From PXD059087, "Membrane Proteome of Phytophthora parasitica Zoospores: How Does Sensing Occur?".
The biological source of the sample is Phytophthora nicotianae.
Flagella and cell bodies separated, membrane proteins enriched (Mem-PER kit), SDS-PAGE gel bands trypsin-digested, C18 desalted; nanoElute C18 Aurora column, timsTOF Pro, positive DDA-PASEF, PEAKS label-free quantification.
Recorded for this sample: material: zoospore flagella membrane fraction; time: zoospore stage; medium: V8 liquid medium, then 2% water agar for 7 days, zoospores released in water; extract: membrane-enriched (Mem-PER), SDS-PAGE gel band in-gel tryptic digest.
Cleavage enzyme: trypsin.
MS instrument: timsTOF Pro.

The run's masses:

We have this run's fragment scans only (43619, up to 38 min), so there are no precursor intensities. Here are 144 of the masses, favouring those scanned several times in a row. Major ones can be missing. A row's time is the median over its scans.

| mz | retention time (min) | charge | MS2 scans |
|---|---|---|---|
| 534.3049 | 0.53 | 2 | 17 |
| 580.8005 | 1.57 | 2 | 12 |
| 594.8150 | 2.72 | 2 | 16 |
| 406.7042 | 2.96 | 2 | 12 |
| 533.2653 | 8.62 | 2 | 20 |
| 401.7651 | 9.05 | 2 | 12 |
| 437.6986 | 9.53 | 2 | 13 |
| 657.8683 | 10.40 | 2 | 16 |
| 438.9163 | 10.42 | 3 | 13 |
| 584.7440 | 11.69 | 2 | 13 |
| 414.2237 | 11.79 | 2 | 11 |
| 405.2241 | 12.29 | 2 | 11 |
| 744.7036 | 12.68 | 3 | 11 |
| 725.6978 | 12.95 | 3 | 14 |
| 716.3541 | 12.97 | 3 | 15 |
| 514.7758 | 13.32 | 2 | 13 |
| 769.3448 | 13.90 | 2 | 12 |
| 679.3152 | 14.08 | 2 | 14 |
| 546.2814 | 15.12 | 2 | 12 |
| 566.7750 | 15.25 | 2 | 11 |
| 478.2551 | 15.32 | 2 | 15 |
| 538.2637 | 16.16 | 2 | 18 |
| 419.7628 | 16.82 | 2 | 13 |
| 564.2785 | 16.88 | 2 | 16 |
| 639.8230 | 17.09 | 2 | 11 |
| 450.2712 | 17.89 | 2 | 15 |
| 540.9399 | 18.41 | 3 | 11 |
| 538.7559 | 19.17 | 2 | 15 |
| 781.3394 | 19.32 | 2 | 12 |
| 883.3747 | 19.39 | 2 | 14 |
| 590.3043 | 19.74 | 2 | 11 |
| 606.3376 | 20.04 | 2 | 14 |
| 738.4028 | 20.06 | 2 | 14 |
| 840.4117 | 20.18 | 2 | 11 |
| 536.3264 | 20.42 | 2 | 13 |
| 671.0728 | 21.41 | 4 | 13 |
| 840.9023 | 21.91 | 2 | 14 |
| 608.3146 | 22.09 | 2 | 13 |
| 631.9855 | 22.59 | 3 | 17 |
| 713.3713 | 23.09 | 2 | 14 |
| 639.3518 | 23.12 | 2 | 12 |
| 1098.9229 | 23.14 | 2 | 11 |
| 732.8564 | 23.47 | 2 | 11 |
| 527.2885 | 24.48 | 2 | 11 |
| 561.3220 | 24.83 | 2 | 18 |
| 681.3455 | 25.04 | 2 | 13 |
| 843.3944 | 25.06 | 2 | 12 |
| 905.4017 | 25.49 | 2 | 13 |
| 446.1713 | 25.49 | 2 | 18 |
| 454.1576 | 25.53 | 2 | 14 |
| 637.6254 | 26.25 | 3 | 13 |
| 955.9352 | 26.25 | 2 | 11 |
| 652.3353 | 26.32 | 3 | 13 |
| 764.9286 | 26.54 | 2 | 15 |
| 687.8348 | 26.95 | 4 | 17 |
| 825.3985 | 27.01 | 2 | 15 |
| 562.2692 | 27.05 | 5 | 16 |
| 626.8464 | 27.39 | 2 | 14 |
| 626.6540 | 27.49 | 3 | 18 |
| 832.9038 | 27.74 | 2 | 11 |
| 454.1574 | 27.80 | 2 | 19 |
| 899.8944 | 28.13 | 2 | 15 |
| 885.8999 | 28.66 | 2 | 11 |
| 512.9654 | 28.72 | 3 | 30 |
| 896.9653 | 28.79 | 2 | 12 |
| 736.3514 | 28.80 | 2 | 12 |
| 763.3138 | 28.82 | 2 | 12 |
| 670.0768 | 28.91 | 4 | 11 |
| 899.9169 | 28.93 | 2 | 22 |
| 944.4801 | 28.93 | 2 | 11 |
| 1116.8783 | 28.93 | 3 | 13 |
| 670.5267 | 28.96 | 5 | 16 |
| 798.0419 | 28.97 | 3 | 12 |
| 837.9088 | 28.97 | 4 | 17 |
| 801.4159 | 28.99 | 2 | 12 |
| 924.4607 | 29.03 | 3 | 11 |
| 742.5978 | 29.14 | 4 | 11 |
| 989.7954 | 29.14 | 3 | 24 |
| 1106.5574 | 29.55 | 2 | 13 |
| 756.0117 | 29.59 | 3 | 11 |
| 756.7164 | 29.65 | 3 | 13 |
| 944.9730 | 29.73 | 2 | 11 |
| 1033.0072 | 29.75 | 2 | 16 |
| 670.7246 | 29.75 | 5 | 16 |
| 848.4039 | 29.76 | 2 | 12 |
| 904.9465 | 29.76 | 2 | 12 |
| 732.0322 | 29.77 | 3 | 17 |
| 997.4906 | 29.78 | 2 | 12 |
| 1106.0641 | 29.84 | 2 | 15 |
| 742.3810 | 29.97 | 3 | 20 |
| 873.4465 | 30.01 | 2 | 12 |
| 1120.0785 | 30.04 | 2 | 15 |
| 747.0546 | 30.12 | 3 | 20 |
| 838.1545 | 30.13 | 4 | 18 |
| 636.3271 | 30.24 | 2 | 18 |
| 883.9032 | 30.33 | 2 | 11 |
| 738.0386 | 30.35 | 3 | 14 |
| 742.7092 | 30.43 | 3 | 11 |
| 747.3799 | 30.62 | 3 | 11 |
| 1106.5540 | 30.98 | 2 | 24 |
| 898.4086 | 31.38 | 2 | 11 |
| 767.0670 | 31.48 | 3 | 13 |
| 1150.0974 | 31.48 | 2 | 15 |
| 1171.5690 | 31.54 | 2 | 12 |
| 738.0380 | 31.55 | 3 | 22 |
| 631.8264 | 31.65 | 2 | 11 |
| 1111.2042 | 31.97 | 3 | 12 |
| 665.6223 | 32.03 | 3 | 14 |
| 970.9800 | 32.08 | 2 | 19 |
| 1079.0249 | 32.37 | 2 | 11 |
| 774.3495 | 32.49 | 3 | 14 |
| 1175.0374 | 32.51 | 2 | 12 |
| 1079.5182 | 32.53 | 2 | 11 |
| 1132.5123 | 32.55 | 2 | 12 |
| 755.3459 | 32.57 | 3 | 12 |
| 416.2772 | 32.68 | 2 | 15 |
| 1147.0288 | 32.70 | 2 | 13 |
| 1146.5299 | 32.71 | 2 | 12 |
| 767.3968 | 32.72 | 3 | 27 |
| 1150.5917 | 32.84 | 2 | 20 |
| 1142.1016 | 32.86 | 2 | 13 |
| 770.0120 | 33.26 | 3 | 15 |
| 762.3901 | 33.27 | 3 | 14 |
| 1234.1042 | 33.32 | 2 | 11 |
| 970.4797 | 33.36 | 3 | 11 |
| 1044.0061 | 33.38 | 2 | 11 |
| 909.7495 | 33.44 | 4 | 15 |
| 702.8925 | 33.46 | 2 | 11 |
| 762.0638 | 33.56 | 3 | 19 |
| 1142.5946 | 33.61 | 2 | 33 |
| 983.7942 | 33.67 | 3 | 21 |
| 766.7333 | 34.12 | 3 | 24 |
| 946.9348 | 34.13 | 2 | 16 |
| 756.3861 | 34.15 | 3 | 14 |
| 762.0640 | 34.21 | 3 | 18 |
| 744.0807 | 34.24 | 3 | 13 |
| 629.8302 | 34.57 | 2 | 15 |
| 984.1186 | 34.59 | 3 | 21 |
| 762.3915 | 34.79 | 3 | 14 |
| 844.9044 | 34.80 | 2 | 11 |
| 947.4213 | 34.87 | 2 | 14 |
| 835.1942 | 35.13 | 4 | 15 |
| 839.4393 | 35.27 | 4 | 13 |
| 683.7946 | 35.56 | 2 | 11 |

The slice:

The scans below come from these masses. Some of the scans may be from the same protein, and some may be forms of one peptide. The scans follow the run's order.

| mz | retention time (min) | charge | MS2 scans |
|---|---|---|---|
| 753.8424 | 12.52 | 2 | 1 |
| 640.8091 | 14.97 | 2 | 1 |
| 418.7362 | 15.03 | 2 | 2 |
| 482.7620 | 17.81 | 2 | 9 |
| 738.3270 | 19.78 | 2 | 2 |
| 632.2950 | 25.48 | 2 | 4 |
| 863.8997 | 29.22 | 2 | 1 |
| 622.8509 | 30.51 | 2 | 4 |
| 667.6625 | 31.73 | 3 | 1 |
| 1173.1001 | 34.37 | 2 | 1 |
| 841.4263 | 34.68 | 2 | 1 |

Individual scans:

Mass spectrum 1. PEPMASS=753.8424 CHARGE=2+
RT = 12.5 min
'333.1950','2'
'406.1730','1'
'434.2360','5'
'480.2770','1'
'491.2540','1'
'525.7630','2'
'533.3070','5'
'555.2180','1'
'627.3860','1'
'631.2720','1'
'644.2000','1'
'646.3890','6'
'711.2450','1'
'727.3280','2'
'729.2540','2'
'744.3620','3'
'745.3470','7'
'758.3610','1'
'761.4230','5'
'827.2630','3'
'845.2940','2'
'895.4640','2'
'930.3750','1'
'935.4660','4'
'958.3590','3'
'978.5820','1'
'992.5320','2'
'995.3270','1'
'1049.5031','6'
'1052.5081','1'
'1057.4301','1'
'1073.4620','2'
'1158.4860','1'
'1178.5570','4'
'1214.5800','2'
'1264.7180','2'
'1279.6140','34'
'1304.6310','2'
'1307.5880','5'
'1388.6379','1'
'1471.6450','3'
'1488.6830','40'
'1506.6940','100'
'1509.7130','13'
Suggested sequence: QAEENC(pam)DIVTGTR
P(correct): 90%
Source protein: Dolichol-phosphate mannosyltransferase subunit 1 (AM587_10008976, W2JPX9)
Peak labels: y4 = 434.24; y5 = 533.31; y6 = 646.39; y7 = 761.42; y8 = 935.47; y9 = 1049.50; y10 = 1178.56; y11 = 1307.59; b9 = 1073.46; b6-NH3 = 729.25; precursor-NH3++ = 745.35; precursor = 1506.69

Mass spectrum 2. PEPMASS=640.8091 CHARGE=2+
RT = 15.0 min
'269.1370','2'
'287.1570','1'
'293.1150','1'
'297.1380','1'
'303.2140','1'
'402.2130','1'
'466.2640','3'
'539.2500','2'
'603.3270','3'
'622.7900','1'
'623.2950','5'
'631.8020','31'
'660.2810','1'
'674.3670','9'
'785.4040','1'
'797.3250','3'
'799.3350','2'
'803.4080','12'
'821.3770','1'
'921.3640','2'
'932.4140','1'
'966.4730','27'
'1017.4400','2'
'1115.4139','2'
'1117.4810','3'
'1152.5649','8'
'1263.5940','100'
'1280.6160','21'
Suggested sequence: QWYEAHYGVK
P(correct): 99%
Source protein: 40S ribosomal protein S8 (AM587_10011811, W2L8F2)
Peak labels: y4 = 466.26; y5 = 603.33; y6 = 674.37; y7 = 803.41; y7++ = 402.21; y8 = 966.47; y9 = 1152.56; y7-H2O = 785.40; b2-H2O = 297.14; b5-H2O = 660.28; b8-H2O = 1017.44; b9-NH3 = 1117.48; precursor-H2O++ = 631.80; precursor = 1280.62; YE internal = 293.12

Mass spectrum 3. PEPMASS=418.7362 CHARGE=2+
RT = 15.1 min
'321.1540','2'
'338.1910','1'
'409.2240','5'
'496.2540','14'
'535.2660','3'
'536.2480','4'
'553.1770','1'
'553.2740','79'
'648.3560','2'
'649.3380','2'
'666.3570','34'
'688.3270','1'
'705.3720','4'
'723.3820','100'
Suggested sequence: LGLGSAYR
P(correct): 99%
Source protein: Dolichol-phosphate mannosyltransferase subunit 1 (AM587_10008976, W2JPX9)
Peak labels: y3 = 409.22; y4 = 496.25; y5 = 553.27; y6 = 666.36; y7 = 723.38; y2-NH3 = 321.15; y5-H2O = 535.27; y5-NH3 = 536.25; y6-H2O = 648.36; y6-NH3 = 649.34; y7-H2O = 705.37

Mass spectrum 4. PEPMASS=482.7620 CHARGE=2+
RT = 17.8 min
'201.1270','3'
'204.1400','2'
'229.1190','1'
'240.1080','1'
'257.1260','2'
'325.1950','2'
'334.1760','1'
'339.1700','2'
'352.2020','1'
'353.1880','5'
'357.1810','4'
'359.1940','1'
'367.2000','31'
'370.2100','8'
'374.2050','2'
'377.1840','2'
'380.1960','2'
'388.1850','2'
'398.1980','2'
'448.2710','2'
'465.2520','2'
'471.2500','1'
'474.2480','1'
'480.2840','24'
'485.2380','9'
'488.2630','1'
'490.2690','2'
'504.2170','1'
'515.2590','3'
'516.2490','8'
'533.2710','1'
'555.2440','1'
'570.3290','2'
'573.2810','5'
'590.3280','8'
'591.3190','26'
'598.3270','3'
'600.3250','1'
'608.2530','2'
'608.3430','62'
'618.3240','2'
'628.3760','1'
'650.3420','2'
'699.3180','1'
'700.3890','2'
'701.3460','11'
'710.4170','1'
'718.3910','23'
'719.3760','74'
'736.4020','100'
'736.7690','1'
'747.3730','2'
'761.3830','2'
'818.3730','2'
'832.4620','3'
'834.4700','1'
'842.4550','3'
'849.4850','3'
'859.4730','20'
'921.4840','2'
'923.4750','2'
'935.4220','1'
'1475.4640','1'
Suggested sequence: DLQQIYGK
P(correct): 99%
Source protein: Dolichol-phosphate mannosyltransferase subunit 1 (AM587_10008976, W2JPX9)
Peak labels: y3 = 367.20; y4 = 480.28; y5 = 608.34; y6 = 736.40; y7 = 849.49; b2 = 229.12; b3 = 357.18; b4 = 485.24; b5 = 598.33; b6 = 761.38; y5-NH3 = 591.32; y6-NH3 = 719.38; y7-NH3 = 832.46; b3-H2O = 339.17; a2 = 201.13; a5 = 570.33; precursor-NH3++ = 474.25; QQ internal = 257.13; IYG internal = 334.18; LQQ internal = 370.21; QQIY internal = 533.27

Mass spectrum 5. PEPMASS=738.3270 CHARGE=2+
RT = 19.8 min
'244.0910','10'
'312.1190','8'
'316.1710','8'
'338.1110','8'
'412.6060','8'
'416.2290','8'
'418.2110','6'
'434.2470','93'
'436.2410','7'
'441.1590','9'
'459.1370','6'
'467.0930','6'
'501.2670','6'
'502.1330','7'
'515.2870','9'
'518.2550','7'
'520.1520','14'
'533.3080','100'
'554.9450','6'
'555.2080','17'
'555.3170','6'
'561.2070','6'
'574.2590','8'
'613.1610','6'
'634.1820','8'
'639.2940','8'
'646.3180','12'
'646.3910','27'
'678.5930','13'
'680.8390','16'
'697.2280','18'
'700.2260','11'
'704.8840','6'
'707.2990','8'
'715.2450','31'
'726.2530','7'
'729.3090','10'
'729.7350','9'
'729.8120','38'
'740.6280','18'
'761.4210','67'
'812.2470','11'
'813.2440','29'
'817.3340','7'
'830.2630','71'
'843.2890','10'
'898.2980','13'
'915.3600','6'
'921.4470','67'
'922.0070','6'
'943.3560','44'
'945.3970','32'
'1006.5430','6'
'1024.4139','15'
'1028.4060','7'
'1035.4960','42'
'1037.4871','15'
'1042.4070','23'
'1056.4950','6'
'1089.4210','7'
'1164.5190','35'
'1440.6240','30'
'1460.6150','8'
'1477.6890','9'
Against scan 1, this peptide measures about 31.03 Da lighter. Shared peaks include scan 1's y5, y6 and y7.
Suggested sequence: (pyro)-QAEENC(cam)DIVTGTR
P(correct): 99%
Source protein: Dolichol-phosphate mannosyltransferase subunit 1 (AM587_10008976, W2JPX9)
Peak labels: y5 = 533.31; y6 = 646.39; y7 = 761.42; y8 = 921.45; y9 = 1035.50; y9++ = 518.26; y10 = 1164.52; b3 = 312.12; b4 = 441.16; b5 = 555.21; b6 = 715.25; b7 = 830.26; b8 = 943.36; b9 = 1042.41; y4-H2O = 416.23; y5-H2O = 515.29; y10-NH3++ = 574.26; b6-H2O = 697.23; b7-H2O = 812.25; b7-NH3 = 813.24; b9-H2O = 1024.41; a8 = 915.36; precursor-H2O++ = 729.31; precursor-NH3++ = 729.81

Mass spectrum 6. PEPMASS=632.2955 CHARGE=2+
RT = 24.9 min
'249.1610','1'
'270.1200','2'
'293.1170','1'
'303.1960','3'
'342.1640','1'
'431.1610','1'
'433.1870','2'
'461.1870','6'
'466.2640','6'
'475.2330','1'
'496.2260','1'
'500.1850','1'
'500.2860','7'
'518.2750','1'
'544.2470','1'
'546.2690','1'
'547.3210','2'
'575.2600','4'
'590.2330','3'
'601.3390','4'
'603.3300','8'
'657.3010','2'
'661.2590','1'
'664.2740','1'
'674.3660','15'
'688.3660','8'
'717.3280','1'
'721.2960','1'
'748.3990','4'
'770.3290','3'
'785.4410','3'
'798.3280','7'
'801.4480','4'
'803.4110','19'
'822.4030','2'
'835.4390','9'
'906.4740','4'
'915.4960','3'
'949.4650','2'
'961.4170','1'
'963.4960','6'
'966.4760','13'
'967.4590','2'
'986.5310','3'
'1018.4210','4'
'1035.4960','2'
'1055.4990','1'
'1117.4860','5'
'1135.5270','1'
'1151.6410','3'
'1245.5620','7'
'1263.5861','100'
Against scan 2, this peptide measures about 17.03 Da lighter. Shared peaks include scan 2's y4, y5, y6, y7 and y8.
Suggested sequence: (pyro)-QWYEAHYGVK
P(correct): 99%
Source protein: 40S ribosomal protein S8 (AM587_10011811, W2L8F2)
Peak labels: y4 = 466.26; y5 = 603.33; y6 = 674.37; y7 = 803.41; y8 = 966.48; b3 = 461.19; b4 = 590.23; b5 = 661.26; b6 = 798.33; b8 = 1018.42; b9 = 1117.49; y8-NH3 = 949.47; y8-NH3++ = 475.23; y9-NH3 = 1135.53; a3 = 433.19; a6 = 770.33; precursor = 1263.59

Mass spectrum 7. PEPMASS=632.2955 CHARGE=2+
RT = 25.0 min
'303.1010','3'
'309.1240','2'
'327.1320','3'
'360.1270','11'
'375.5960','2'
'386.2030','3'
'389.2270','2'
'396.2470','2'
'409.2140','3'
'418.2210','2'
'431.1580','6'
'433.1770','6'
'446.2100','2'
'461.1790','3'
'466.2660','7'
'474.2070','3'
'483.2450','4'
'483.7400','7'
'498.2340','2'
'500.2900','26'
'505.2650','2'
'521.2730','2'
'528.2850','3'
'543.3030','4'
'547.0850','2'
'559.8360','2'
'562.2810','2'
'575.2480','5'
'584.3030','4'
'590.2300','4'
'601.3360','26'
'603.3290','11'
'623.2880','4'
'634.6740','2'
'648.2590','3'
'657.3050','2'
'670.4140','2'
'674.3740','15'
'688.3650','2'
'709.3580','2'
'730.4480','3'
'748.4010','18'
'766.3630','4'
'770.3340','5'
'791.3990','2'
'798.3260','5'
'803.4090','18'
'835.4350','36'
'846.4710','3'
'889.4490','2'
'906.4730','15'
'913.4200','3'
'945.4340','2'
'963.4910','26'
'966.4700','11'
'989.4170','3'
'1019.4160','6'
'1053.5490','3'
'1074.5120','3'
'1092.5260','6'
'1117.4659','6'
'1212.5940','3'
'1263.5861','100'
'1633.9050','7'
The same precursor as scan 6 and at about the same time. Recurring here: scan 6's b4, b6, b9, y4, y5, y6, y7 and y8.
Suggested sequence: (pyro)-QWYEAHYGVK
P(correct): 99%
Source protein: 40S ribosomal protein S8 (AM587_10011811, W2L8F2)
Peak labels: y4 = 466.27; y5 = 603.33; y6 = 674.37; y7 = 803.41; y8 = 966.47; y8++ = 483.74; b3 = 461.18; b4 = 590.23; b6 = 798.33; b9 = 1117.47; a6 = 770.33; precursor-H2O++ = 623.29; precursor = 1263.59

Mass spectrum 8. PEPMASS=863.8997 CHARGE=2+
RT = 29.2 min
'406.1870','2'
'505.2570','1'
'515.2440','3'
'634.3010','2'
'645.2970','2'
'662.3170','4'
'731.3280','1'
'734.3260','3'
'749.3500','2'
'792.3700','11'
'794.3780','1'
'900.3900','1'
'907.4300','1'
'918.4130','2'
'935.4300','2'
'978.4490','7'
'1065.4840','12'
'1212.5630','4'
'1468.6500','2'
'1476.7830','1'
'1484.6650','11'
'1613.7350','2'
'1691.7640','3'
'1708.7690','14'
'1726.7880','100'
Suggested sequence: LETGNFSWGTEVC(cam)AR
P(correct): 99%
Source protein: 40S ribosomal protein S8 (AM587_10011811, W2L8F2)
Peak labels: y3 = 406.19; y4 = 505.26; y5 = 634.30; y7 = 792.37; y8 = 978.45; y9 = 1065.48; y13 = 1484.67; b5 = 515.24; b6 = 662.32; b7 = 749.35; b8 = 935.43; y13-NH3++ = 734.33; b6-NH3 = 645.30; a8 = 907.43; precursor = 1726.79

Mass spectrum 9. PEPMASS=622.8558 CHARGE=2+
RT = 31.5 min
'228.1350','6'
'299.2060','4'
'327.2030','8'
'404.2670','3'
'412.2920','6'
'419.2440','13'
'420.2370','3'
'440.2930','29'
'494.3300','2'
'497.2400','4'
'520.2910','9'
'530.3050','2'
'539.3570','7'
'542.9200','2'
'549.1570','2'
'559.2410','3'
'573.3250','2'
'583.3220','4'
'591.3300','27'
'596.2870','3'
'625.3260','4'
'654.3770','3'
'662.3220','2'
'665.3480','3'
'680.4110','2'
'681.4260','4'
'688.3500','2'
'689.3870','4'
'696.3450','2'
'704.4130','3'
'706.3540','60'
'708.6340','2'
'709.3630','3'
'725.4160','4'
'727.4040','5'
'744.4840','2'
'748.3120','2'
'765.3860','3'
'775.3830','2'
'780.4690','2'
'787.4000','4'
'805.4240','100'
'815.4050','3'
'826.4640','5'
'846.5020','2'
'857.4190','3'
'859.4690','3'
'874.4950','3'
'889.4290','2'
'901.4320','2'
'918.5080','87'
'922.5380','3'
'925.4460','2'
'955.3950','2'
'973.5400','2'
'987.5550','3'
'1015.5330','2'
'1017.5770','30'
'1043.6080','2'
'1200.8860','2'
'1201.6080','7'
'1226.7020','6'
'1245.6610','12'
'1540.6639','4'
Suggested sequence: GAVVLVDATPFR
P(correct): 99%
Source protein: 40S ribosomal protein S8 (AM587_10011811, W2L8F2)
Peak labels: y3 = 419.24; y4 = 520.29; y5 = 591.33; y6 = 706.35; y7 = 805.42; y8 = 918.51; y9 = 1017.58; b3 = 228.14; b4 = 327.20; b5 = 440.29; b6 = 539.36; b7 = 654.38; b8 = 725.42; b9 = 826.46; y5-H2O = 573.33; y6-H2O = 688.35; y7-H2O = 787.40; a5 = 412.29

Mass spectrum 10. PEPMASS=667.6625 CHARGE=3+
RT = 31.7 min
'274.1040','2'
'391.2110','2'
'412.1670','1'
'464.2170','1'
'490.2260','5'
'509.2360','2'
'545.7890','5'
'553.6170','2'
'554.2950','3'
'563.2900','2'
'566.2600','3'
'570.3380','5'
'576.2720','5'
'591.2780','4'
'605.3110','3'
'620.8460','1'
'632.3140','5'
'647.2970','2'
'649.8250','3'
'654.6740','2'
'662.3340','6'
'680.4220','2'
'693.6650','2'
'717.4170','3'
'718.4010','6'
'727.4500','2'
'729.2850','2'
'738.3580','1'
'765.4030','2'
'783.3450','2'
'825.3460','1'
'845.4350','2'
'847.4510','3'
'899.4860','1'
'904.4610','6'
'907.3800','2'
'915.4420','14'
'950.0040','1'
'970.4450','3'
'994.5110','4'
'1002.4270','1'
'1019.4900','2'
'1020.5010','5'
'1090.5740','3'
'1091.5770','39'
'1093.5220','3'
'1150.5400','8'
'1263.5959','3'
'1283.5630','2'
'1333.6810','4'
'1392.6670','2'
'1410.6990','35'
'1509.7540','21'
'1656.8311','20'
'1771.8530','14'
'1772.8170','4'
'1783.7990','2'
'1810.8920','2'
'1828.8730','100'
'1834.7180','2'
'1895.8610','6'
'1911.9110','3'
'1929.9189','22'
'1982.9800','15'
Suggested sequence: ATGDFVFLMDADLSHHPK
P(correct): 99%
Source protein: Dolichol-phosphate mannosyltransferase subunit 1 (AM587_10008976, W2JPX9)
Peak labels: y5 = 605.31; y6 = 718.40; y8 = 904.46; y9 = 1019.49; y10 = 1150.54; y11++ = 632.31; y12 = 1410.70; y13 = 1509.75; y14 = 1656.83; y15 = 1771.85; y16 = 1828.87; y17 = 1929.92; b6 = 591.28; b7 = 738.36; b12 = 1283.56; y12-H2O = 1392.67; y17-H2O = 1911.91; TGD internal = 274.10

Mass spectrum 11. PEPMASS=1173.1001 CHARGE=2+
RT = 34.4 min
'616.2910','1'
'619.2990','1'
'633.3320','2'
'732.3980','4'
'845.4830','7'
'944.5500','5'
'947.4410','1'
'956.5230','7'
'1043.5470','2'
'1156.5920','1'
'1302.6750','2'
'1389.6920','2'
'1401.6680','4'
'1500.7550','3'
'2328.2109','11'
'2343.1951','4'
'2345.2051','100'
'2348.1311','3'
Suggested sequence: LNYEIVIVEDNSPDGTLQVAR
P(correct): 90%
Source protein: Dolichol-phosphate mannosyltransferase subunit 1 (AM587_10008976, W2JPX9)
Peak labels: y9 = 956.52; y10 = 1043.55; y13 = 1401.67; y14 = 1500.76; b5 = 633.33; b6 = 732.40; b7 = 845.48; b8 = 944.55; b11 = 1302.68; b12 = 1389.69; b5-NH3 = 616.29; precursor = 2345.21

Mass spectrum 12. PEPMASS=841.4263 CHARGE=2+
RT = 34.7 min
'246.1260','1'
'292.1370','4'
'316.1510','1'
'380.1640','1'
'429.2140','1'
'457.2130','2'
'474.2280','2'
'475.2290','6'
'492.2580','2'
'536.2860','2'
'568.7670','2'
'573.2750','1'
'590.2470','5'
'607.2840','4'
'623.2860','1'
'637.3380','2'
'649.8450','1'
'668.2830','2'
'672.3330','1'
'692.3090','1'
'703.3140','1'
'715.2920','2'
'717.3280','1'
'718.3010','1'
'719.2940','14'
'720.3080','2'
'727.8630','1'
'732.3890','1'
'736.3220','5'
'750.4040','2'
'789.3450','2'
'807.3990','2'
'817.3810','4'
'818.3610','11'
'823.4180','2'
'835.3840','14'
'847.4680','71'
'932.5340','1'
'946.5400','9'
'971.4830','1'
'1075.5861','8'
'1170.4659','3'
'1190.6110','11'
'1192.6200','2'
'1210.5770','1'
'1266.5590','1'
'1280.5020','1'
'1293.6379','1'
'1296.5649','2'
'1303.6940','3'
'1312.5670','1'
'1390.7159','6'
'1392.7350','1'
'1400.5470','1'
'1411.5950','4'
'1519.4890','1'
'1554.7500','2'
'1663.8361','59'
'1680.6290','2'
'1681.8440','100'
Suggested sequence: QYSIDEVPITFVDR
P(correct): 99%
Source protein: Dolichol-phosphate mannosyltransferase subunit 1 (AM587_10008976, W2JPX9)
Peak labels: y4 = 536.29; y5 = 637.34; y6 = 750.40; y7 = 847.47; y8 = 946.54; y9 = 1075.59; y10 = 1190.61; y11 = 1303.69; y12 = 1390.72; b5 = 607.28; b6 = 736.32; b7 = 835.38; b11 = 1293.64; b4-H2O = 474.23; b5-NH3 = 590.25; b6-H2O = 718.30; b6-NH3 = 719.29; b7-H2O = 817.38; b7-NH3 = 818.36; precursor = 1681.84; SID internal = 316.15

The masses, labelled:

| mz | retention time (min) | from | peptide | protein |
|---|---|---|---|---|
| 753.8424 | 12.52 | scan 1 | QAEENC(pam)DIVTGTR | Dolichol-phosphate mannosyltransferase subunit 1 (W2JPX9) |
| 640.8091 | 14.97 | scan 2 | QWYEAHYGVK | 40S ribosomal protein S8 (W2L8F2) |
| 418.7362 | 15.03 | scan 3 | LGLGSAYR | Dolichol-phosphate mannosyltransferase subunit 1 (W2JPX9) |
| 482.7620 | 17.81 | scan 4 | DLQQIYGK | Dolichol-phosphate mannosyltransferase subunit 1 (W2JPX9) |
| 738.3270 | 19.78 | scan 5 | (pyro)-QAEENC(cam)DIVTGTR | Dolichol-phosphate mannosyltransferase subunit 1 (W2JPX9) |
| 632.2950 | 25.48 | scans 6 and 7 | (pyro)-QWYEAHYGVK | 40S ribosomal protein S8 (W2L8F2) |
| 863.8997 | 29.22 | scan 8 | LETGNFSWGTEVC(cam)AR | 40S ribosomal protein S8 (W2L8F2) |
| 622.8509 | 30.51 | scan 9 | GAVVLVDATPFR | 40S ribosomal protein S8 (W2L8F2) |
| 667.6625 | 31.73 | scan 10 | ATGDFVFLMDADLSHHPK | Dolichol-phosphate mannosyltransferase subunit 1 (W2JPX9) |
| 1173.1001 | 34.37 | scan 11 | LNYEIVIVEDNSPDGTLQVAR | Dolichol-phosphate mannosyltransferase subunit 1 (W2JPX9) |
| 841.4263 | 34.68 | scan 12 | QYSIDEVPITFVDR | Dolichol-phosphate mannosyltransferase subunit 1 (W2JPX9) |

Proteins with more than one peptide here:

- Scans 1, 3, 4, 5, 10, 11 and 12: 6 peptides of Dolichol-phosphate mannosyltransferase subunit 1 (AM587_10008976, W2JPX9). These scans cover residues 36-64, 76-83, 89-106, 115-127 and 201-214 of its 240 residues.
- Scans 2, 6, 7, 8 and 9: 3 peptides of 40S ribosomal protein S8 (AM587_10011811, W2L8F2). These scans cover residues 60-74 and 99-120 of its 205 residues.